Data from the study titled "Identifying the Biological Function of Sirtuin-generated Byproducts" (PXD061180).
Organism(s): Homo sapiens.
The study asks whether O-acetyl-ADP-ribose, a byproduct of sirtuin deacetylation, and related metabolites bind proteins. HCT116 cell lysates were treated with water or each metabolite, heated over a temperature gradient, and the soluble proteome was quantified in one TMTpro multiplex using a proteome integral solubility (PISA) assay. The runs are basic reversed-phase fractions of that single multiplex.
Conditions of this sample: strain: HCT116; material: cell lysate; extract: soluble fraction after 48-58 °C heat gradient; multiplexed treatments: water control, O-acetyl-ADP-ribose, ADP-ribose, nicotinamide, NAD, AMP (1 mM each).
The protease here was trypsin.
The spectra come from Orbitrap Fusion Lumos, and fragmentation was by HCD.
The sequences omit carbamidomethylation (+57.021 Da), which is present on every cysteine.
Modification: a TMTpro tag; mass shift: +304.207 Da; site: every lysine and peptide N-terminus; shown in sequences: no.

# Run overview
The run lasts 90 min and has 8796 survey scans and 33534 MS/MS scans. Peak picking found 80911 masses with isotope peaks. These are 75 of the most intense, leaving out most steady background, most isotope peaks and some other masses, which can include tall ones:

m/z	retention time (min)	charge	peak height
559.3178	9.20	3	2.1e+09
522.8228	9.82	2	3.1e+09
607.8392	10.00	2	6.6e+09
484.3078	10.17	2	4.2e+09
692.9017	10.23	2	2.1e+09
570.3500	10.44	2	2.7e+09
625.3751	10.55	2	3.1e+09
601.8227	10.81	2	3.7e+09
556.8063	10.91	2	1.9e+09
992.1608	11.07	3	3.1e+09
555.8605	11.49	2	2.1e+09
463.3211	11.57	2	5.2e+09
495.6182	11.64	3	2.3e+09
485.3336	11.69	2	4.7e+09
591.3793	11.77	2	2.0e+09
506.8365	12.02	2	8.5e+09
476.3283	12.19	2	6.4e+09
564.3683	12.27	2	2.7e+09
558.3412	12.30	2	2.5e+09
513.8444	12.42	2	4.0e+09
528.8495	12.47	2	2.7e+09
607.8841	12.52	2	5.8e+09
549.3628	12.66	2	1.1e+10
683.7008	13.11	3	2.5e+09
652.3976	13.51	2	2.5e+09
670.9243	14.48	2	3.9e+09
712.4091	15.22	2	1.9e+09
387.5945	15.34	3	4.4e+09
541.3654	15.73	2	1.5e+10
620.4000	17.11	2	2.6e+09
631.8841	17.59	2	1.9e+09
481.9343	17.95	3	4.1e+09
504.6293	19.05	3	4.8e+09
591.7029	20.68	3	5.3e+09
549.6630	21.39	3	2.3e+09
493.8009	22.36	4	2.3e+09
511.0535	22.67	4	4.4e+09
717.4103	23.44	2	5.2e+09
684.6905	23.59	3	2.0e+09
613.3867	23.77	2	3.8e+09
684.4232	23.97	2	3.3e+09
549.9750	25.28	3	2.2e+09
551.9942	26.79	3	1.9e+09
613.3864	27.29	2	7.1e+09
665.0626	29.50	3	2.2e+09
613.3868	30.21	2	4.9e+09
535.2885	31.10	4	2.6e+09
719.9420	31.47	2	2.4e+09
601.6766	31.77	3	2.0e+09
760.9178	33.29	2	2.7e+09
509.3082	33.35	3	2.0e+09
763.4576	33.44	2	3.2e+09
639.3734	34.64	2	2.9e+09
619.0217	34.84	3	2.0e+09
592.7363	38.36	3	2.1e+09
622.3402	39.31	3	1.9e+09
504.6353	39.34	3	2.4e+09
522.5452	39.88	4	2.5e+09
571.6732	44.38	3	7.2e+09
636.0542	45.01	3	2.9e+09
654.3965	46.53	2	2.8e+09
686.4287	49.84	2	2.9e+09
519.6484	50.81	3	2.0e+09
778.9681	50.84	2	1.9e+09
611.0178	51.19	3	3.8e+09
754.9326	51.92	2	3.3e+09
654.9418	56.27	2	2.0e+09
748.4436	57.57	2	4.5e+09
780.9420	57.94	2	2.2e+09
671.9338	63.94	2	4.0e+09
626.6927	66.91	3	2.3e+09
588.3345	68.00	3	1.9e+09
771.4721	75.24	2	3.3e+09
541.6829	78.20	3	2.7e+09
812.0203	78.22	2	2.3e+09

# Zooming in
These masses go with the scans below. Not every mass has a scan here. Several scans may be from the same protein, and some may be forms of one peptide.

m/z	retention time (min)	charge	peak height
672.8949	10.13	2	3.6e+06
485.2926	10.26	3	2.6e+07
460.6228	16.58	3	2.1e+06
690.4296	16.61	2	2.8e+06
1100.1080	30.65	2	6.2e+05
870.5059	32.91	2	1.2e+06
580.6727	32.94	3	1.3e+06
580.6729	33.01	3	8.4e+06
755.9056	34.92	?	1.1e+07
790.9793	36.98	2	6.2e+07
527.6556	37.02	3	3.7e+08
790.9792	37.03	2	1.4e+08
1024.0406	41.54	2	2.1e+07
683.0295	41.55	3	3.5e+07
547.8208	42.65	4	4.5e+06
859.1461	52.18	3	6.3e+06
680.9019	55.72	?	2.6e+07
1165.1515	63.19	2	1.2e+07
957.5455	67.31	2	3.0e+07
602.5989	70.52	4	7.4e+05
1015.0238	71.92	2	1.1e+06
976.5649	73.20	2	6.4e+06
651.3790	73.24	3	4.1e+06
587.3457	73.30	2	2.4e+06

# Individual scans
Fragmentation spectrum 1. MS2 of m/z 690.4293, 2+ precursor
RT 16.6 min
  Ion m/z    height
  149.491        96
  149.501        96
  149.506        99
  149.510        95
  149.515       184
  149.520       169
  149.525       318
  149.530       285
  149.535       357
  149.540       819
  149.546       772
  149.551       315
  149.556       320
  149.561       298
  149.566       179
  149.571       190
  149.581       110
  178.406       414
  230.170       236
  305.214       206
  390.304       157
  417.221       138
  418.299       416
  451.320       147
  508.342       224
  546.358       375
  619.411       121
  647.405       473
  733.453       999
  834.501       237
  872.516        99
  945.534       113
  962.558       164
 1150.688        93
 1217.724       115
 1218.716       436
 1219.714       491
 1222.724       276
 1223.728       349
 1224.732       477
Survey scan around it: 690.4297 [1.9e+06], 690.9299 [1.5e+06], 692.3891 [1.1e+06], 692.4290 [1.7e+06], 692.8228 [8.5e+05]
Annotated peaks: [(305.214, "intact tag"), (390.304, "a1"), (418.299, "b1"), (451.320, "y1"), (508.342, "y2"), (546.358, "b2"), (619.411, "a3"), (647.405, "b3"), (733.453, "y4"), (834.501, "y5"), (872.516, "b5"), (945.534, "y6-NH3"), (962.558, "y6")]
Top hit: LQTPQGK
Confidence in the match: 99%
Other candidates: none found
Source protein: Disintegrin and metalloproteinase domain-containing protein 19 (ADAM19, Q9H013)

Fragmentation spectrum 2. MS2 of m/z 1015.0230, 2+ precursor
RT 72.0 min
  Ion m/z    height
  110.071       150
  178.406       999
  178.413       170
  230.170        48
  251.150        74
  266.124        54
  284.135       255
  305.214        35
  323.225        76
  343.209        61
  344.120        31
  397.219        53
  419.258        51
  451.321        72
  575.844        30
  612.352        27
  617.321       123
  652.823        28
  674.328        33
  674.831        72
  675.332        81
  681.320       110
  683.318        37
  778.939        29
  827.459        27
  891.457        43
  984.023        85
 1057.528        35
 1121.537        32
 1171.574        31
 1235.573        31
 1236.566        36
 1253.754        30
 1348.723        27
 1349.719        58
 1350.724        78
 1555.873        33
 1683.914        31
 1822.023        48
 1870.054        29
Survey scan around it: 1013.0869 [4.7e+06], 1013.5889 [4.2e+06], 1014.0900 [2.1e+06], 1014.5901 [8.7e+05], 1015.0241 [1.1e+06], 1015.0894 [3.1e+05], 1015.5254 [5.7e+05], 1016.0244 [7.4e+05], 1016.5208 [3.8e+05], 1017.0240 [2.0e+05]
Annotated peaks: [(110.071, "imm. H"), (266.124, "y2-H2O"), (284.135, "y2"), (305.214, "intact tag"), (344.120, "int. NDN"), (397.219, "y3"), (419.258, "b1"), (617.321, "b3-CH4SO"), (681.320, "b3"), (827.459, "b5-CH4SO"), (891.457, "b5"), (1348.723, "y12")]
Top hit: NM(+15.99)DPLNDNIATLLHQ
Confidence in the match: 75%
Other candidates: none of these (25%)
Source protein: Myosin-9 (MYH9, P35579), if the peptide is right

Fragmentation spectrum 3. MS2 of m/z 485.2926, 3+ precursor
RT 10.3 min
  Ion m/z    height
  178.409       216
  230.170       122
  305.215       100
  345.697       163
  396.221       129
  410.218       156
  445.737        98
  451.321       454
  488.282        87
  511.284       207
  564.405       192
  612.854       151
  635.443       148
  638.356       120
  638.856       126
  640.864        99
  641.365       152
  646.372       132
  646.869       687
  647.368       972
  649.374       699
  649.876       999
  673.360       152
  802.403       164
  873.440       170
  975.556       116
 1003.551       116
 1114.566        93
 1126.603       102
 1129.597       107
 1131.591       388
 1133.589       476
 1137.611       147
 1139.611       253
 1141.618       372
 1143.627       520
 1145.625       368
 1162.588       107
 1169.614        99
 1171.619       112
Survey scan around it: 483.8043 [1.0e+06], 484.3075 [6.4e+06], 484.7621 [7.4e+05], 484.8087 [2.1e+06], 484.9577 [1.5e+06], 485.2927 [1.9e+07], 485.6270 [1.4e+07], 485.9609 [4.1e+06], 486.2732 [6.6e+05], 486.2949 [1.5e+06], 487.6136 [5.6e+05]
Annotated peaks: [(305.215, "intact tag"), (345.697, "b3^2"), (410.218, "b4^2"), (445.737, "b5^2"), (451.321, "y1"), (564.405, "y2"), (635.443, "y3"), (673.360, "b3-NH3"), (802.403, "b4-NH3"), (873.440, "b5-NH3"), (975.556, "a6"), (1003.551, "b6")]
Top hit: NRDEAIK
Confidence in the match: 99%
Other candidates: none found
Source protein: Myosin-9 (MYH9, P35579)

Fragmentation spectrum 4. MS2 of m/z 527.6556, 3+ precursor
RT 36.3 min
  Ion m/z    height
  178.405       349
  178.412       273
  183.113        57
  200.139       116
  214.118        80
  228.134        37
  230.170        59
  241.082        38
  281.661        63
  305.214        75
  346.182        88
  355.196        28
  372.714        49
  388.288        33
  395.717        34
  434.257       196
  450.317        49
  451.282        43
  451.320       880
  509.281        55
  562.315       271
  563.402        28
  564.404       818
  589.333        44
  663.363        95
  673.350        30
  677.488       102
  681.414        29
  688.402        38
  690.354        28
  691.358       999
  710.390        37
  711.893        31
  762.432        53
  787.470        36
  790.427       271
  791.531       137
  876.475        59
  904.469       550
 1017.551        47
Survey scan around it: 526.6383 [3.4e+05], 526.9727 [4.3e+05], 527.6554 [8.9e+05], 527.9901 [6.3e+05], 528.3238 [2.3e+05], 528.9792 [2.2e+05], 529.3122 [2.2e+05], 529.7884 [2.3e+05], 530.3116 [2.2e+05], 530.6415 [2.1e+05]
Annotated peaks: [(200.139, "int. NI-CO"), (214.118, "int. VN"), (228.134, "int. NI"), (305.214, "intact tag"), (434.257, "b1"), (451.320, "y1"), (562.315, "b2"), (564.404, "y2"), (663.363, "a3"), (673.350, "b3-H2O"), (677.488, "y3"), (691.358, "b3"), (762.432, "a4"), (790.427, "b4"), (791.531, "y4"), (876.475, "a5"), (904.469, "b5"), (1017.551, "b6")]
Top hit: EQEVNILK
Confidence in the match: 99%
Other candidates: none found
Source protein: Myosin-9 (MYH9, P35579)

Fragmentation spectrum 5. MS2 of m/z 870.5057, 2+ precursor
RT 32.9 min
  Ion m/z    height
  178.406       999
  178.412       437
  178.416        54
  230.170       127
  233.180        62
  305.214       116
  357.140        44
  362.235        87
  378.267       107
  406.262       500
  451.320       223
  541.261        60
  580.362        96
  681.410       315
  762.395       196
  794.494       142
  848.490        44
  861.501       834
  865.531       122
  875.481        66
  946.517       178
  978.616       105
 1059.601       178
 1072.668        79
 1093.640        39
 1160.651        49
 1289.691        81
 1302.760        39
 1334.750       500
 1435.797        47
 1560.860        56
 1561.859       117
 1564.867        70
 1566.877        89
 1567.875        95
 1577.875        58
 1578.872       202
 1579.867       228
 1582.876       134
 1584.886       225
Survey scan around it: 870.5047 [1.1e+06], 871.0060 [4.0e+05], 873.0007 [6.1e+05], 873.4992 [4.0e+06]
Annotated peaks: [(305.214, "intact tag"), (357.140, "int. PSGD"), (378.267, "a1"), (406.262, "b1"), (451.320, "y1"), (541.261, "int. PSGDLA"), (580.362, "y2"), (681.410, "y3"), (762.395, "b5"), (794.494, "y4"), (861.501, "prec-H2O^2"), (865.531, "y5"), (875.481, "b6"), (946.517, "b7"), (978.616, "y6"), (1059.601, "b8"), (1093.640, "y7"), (1160.651, "b9"), (1289.691, "b10"), (1334.750, "y10")]
Top hit: TPSGDLAITEK
Confidence in the match: 99%
Other candidates: none found
Source protein: Tyrosine-protein kinase ABL2 (ABL2, P42684)

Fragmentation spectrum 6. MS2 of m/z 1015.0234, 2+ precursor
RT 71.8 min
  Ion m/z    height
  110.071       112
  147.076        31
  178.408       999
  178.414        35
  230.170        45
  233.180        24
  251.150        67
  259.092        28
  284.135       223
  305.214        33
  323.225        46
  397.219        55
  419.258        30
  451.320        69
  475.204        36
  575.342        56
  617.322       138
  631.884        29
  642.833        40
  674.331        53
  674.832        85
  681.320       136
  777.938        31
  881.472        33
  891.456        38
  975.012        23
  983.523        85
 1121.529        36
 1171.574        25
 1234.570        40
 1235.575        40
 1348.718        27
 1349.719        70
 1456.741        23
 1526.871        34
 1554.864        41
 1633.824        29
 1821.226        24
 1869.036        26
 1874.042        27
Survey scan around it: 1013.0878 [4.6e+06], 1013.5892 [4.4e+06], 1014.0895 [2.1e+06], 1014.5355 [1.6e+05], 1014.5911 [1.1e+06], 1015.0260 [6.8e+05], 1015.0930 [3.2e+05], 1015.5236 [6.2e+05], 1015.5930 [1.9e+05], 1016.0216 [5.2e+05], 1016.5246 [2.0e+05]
Annotated peaks: [(110.071, "imm. H"), (147.076, "y1"), (284.135, "y2"), (305.214, "intact tag"), (397.219, "y3"), (419.258, "b1"), (617.322, "b3-CH4SO"), (681.320, "b3"), (891.456, "b5"), (1234.570, "b8"), (1235.575, "b8 M+1"), (1348.718, "y12")]
Top hit: NM(+15.99)DPLNDNIATLLHQ
Confidence in the match: 99%
Other candidates: none found
Source protein: Myosin-9 (MYH9, P35579)

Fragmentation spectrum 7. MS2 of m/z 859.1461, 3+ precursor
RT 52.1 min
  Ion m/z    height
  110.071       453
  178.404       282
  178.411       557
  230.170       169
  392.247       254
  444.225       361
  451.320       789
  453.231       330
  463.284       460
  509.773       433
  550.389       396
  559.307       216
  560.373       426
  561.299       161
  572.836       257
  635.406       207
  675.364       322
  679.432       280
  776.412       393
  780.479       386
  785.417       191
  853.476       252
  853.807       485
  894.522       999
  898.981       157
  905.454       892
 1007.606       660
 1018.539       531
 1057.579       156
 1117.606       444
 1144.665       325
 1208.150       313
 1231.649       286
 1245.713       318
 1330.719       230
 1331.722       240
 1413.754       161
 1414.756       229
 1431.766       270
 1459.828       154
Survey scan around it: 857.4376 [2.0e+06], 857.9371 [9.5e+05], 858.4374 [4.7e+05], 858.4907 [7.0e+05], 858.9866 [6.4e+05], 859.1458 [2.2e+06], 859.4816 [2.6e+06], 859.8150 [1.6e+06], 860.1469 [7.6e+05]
Annotated peaks: [(110.071, "imm. H"), (392.247, "b1"), (451.320, "y1"), (463.284, "b2"), (550.389, "y2"), (572.836, "y7^2"), (675.364, "b4"), (679.432, "y3"), (776.412, "b5"), (780.479, "y4"), (853.476, "prec-NH3^3"), (853.807, "prec-NH3^3 M+1"), (894.522, "y5"), (905.454, "b6"), (1007.606, "y6"), (1018.539, "b7"), (1117.606, "b8"), (1144.665, "y7"), (1231.649, "b9"), (1245.713, "y8"), (1330.719, "b10"), (1331.722, "b10 M+1"), (1413.754, "b11-H2O"), (1414.756, "b11-H2O M+1"), (1431.766, "b11")]
Top hit: SAPDTELVNVTHLNTEVK
Confidence in the match: 99%
Other candidates: none found
Source protein: Cyclin-dependent kinase 12 (CDK12, Q9NYV4)

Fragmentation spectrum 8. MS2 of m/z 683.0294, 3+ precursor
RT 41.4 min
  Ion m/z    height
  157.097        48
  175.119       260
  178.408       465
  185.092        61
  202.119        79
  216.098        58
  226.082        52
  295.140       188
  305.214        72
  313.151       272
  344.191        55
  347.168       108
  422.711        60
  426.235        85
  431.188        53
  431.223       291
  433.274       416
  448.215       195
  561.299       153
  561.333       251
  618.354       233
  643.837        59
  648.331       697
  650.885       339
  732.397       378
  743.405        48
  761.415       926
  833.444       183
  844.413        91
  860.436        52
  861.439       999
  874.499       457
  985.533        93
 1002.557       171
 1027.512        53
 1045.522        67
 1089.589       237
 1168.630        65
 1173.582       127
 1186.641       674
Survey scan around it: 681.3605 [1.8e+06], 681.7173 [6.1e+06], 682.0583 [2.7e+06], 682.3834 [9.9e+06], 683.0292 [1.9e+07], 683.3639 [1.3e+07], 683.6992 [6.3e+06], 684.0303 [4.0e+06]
Annotated peaks: [(157.097, "int. PS-CO"), (175.119, "y1"), (185.092, "int. PS"), (216.098, "y4-NH3^2"), (295.140, "int. PSQ-H2O"), (305.214, "intact tag"), (313.151, "int. PSQ"), (347.168, "y3"), (426.235, "int. PSQI"), (431.188, "y4-NH3"), (433.274, "b1"), (448.215, "y4"), (561.299, "y5"), (561.333, "b2"), (618.354, "b3"), (648.331, "y6"), (732.397, "b4"), (743.405, "y7-H2O"), (761.415, "y7"), (833.444, "a5"), (844.413, "b5-NH3"), (861.439, "b5"), (874.499, "y8"), (985.533, "y9-NH3"), (1002.557, "y9"), (1027.512, "b7-H2O"), (1045.522, "b7"), (1089.589, "y10"), (1168.630, "y11-H2O"), (1173.582, "b8"), (1186.641, "y11")]
Top hit: QQGNEPSQILSLTGDR
Confidence in the match: 99%
Other candidates: none found
Source protein: Nucleoporin Nup43 (NUP43, Q8NFH3)

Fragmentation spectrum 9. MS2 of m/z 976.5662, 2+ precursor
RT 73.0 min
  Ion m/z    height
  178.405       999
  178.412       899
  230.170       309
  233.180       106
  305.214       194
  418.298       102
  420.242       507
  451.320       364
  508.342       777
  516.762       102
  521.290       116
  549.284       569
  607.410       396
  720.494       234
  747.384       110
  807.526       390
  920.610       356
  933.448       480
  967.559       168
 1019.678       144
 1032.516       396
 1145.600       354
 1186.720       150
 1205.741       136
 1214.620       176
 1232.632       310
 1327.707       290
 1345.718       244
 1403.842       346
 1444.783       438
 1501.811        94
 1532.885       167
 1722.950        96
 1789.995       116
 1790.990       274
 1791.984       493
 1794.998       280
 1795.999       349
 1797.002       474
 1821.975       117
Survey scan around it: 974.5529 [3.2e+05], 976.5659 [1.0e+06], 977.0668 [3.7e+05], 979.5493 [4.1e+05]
Annotated peaks: [(305.214, "intact tag"), (420.242, "b1"), (451.320, "y1"), (508.342, "y2"), (521.290, "a2"), (549.284, "b2"), (607.410, "y3"), (720.494, "y4"), (747.384, "b4"), (807.526, "y5"), (920.610, "y6"), (933.448, "b6"), (967.559, "prec-H2O^2"), (1019.678, "y7"), (1032.516, "b7"), (1145.600, "b8"), (1205.741, "y9"), (1214.620, "b9-H2O"), (1232.632, "b9"), (1327.707, "b10-H2O"), (1345.718, "b10"), (1403.842, "y11"), (1444.783, "b11"), (1501.811, "b12"), (1532.885, "y12")]
Top hit: DEPTGEVLSLVGK
Confidence in the match: 99%
Other candidates: none found
Source protein: U5 small nuclear ribonucleoprotein 200 kDa helicase (SNRNP200, O75643)

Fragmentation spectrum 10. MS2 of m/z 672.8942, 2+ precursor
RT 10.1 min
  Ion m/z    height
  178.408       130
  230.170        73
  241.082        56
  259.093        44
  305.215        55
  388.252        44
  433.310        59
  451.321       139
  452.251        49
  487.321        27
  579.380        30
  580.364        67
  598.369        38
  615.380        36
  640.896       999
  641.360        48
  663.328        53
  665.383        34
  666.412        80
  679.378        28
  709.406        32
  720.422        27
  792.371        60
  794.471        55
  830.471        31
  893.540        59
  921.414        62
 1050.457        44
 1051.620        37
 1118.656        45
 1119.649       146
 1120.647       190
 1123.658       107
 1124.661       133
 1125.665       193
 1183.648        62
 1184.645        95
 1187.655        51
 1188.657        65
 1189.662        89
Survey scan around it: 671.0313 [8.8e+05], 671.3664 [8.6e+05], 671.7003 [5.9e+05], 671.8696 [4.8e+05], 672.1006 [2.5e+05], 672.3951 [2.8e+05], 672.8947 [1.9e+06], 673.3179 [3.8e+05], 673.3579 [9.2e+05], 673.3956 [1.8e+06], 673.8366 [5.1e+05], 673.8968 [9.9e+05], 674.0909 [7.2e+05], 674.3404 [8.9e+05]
Annotated peaks: [(305.215, "intact tag"), (433.310, "y1-H2O"), (451.321, "y1"), (452.251, "b1"), (487.321, "b2-CH4SO"), (579.380, "y3"), (615.380, "b3-CH4SO"), (640.896, "prec-CH4SO^2"), (666.412, "y4"), (679.378, "b3"), (794.471, "y5"), (830.471, "b6-CH4SO"), (893.540, "y6")]
Top hit: M(+15.99)VQSGAK
Confidence in the match: 85%
Other candidates: none of these (15%)
Source protein: DNA-directed RNA polymerase I subunit RPA1 (POLR1A, O95602)

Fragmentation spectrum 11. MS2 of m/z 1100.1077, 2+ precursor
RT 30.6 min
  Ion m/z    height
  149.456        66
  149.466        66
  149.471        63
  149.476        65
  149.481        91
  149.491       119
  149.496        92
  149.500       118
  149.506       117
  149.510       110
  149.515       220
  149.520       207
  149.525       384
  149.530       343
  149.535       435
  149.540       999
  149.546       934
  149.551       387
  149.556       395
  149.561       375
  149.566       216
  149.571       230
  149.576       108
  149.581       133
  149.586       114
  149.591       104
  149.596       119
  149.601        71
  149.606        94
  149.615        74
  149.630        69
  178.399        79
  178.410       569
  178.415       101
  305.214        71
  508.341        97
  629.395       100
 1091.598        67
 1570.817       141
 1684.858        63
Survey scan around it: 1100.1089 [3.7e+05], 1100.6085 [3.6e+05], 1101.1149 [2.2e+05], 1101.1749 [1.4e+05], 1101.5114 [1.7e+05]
Annotated peaks: [(305.214, "intact tag"), (508.341, "y2"), (1091.598, "prec-NH3^2")]
Top hit: VGSQDVSLESSQAVGK
Confidence in the match: 60%
Other candidates: PINPTSQIVTTSQPQQR (15%); none of these (25%)
More than one peptide fits the precursor and some of the fragments.
Source protein: Terminal nucleotidyltransferase 4B (TENT4B, Q8NDF8), if the peptide is right

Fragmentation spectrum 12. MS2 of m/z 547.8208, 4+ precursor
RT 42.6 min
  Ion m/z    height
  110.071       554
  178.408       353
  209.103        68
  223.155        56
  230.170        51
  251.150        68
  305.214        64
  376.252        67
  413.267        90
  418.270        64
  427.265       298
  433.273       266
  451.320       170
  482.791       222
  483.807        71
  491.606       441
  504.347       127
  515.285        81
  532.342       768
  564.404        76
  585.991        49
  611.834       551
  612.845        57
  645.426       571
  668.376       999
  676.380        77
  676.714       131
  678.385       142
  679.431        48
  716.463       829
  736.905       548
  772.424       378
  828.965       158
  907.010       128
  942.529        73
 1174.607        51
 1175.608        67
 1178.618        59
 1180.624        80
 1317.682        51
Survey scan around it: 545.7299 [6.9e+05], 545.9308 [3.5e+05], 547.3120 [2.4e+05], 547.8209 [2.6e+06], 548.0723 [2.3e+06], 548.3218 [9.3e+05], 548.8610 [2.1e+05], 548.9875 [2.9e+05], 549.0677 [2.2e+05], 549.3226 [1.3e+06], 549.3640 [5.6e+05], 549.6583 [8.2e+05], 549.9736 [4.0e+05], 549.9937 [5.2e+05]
Annotated peaks: [(110.071, "imm. H"), (209.103, "int. AH"), (223.155, "int. HL-CO"), (251.150, "int. HL"), (305.214, "intact tag"), (376.252, "b1"), (418.270, "y4^2"), (427.265, "b6^2"), (433.273, "b2"), (451.320, "y1"), (482.791, "y5^2"), (483.807, "b7^2"), (491.606, "y9^3"), (504.347, "a3"), (515.285, "y10^3"), (532.342, "b3"), (564.404, "y2"), (611.834, "y7^2"), (612.845, "b9^2"), (645.426, "b4"), (668.376, "y8^2"), (679.431, "y3"), (716.463, "b5"), (736.905, "y9^2"), (772.424, "y10^2"), (828.965, "y11^2"), (907.010, "y13^2")]
Top hit: AGVLAHLEEERDLK
Confidence in the match: 99%
Other candidates: none found
Source protein: Myosin-9 (MYH9, P35579) (or a close relative)

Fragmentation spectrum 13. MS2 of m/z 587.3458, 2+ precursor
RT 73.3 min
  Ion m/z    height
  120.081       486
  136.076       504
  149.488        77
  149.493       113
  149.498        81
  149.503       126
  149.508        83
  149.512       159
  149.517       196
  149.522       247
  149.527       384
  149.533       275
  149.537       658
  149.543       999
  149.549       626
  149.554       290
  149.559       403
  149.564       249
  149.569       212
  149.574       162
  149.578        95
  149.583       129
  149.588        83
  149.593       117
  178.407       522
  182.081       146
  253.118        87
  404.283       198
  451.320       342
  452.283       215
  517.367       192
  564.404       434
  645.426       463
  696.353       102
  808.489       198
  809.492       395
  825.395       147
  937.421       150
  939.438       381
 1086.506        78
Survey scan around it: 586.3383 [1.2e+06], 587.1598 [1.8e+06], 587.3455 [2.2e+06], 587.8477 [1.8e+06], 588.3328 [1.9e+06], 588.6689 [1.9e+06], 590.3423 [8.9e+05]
Annotated peaks: [(136.076, "imm. Y"), (182.081, "y1"), (253.118, "y2"), (404.283, "b1"), (517.367, "b2"), (645.426, "b3"), (808.489, "b4")]
Top hit: VIQYLAY
Confidence in the match: 70%
Other candidates: none of these (30%)
Source protein: Myosin-9 (MYH9, P35579), if the peptide is right

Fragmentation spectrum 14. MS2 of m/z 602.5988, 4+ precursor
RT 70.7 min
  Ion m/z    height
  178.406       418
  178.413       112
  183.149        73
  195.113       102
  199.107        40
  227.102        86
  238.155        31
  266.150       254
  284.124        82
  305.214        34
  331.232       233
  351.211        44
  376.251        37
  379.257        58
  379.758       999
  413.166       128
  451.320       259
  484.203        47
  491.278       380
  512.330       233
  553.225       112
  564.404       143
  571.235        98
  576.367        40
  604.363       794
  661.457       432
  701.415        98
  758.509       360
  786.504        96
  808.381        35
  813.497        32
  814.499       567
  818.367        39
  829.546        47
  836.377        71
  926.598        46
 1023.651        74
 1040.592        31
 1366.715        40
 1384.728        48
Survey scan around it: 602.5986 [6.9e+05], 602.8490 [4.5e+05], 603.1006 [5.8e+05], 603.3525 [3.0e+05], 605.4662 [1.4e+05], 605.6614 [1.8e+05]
Annotated peaks: [(195.113, "int. PP"), (199.107, "int. PE-CO"), (227.102, "int. PE"), (266.150, "int. PPA"), (284.124, "int. PEG"), (305.214, "intact tag"), (331.232, "y3^2"), (376.251, "b1"), (379.758, "y4^2"), (413.166, "int. PEGE"), (451.320, "y1"), (484.203, "int. PEGEA"), (491.278, "b2"), (512.330, "y7^2"), (564.404, "y2"), (571.235, "int. PEGEAS"), (576.367, "a3"), (604.363, "b3"), (661.457, "y3"), (701.415, "b4"), (758.509, "y4"), (786.504, "a5"), (814.499, "b5"), (829.546, "y5"), (926.598, "y6"), (1023.651, "y7"), (1040.592, "b7"), (1366.715, "b11-H2O"), (1384.728, "b11")]
Top hit: ADIPLPEGEASPPAPPLK
Confidence in the match: 99%
Other candidates: none found
Source protein: V-type proton ATPase 116 kDa subunit a 2 (ATP6V0A2, Q9Y487)

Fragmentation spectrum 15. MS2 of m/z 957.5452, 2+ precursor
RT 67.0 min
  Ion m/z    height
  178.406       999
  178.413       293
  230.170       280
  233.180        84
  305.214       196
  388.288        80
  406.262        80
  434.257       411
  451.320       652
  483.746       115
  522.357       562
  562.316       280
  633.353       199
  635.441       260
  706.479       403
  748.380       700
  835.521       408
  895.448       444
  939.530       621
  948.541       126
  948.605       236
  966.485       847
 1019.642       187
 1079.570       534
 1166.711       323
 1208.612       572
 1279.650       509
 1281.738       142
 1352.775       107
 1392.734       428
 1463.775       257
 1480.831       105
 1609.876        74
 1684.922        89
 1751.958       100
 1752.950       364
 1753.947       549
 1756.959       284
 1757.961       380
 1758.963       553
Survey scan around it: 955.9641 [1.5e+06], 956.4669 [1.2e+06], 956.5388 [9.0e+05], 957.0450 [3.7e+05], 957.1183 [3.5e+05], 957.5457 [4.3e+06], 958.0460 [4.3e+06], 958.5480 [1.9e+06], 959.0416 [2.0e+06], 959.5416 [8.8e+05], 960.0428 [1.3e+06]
Annotated peaks: [(305.214, "intact tag"), (406.262, "a1"), (434.257, "b1"), (451.320, "y1"), (522.357, "y2"), (562.316, "b2"), (633.353, "b3"), (635.441, "y3"), (706.479, "y4"), (748.380, "b4"), (835.521, "y5"), (895.448, "b5"), (948.541, "prec-H2O^2"), (948.605, "y6"), (966.485, "b6"), (1019.642, "y7"), (1079.570, "b7"), (1166.711, "y8"), (1208.612, "b8"), (1279.650, "b9"), (1281.738, "y9"), (1352.775, "y10"), (1392.734, "b10"), (1463.775, "b11"), (1480.831, "y11")]
Top hit: EQADFAIEALAK
Confidence in the match: 60%
Other candidates: EQADFALEALAK (40%)
These differ only by I and L, which have the same mass.
Source protein: Myosin-9 (MYH9, P35579) (or a close relative)

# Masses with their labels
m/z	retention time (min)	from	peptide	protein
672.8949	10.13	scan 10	M(+15.99)VQSGAK	POLR1A
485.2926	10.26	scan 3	NRDEAIK	MYH9
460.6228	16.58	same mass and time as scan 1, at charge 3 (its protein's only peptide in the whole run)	LQTPQGK	ADAM19 (rests on one peptide)
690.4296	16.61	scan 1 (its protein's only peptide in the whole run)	LQTPQGK	ADAM19 (rests on one peptide)
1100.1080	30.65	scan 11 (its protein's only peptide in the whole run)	VGSQDVSLESSQAVGK (uncertain)	TENT4B, if the peptide is right (rests on one peptide)
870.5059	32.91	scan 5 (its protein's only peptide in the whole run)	TPSGDLAITEK	ABL2 (rests on one peptide)
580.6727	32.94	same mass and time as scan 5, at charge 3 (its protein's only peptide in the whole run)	TPSGDLAITEK	ABL2 (rests on one peptide)
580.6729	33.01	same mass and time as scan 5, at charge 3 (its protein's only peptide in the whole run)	TPSGDLAITEK	ABL2 (rests on one peptide)
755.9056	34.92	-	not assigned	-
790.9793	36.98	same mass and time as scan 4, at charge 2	EQEVNILK	MYH9
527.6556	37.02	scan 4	EQEVNILK	MYH9
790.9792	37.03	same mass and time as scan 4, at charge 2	EQEVNILK	MYH9
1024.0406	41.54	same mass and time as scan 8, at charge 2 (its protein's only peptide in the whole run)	QQGNEPSQILSLTGDR	NUP43 (rests on one peptide)
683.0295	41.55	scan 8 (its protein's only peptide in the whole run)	QQGNEPSQILSLTGDR	NUP43 (rests on one peptide)
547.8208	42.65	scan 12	AGVLAHLEEERDLK	MYH9 (or a close relative)
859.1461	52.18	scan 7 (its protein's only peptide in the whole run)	SAPDTELVNVTHLNTEVK	CDK12 (rests on one peptide)
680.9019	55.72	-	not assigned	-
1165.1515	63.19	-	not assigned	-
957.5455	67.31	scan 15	EQADFAIEALAK (I or L uncertain)	MYH9 (or a close relative)
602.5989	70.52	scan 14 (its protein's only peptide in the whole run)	ADIPLPEGEASPPAPPLK	ATP6V0A2 (rests on one peptide)
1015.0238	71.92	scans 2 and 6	NM(+15.99)DPLNDNIATLLHQ	MYH9
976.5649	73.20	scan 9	DEPTGEVLSLVGK	SNRNP200
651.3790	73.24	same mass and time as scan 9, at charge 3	DEPTGEVLSLVGK	SNRNP200
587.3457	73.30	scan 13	VIQYLAY (uncertain)	MYH9, if the peptide is right

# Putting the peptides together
- Scans 3, 4, 6, 12 and 15: 5 peptides of Myosin-9 (MYH9, P35579). These scans cover residues 408-419, 588-602, 765-778, 1166-1173 and 1632-1638 of its 1960 residues. 2 of the peptides could also come from a close relative. Scans 2 and 13 may belong here too.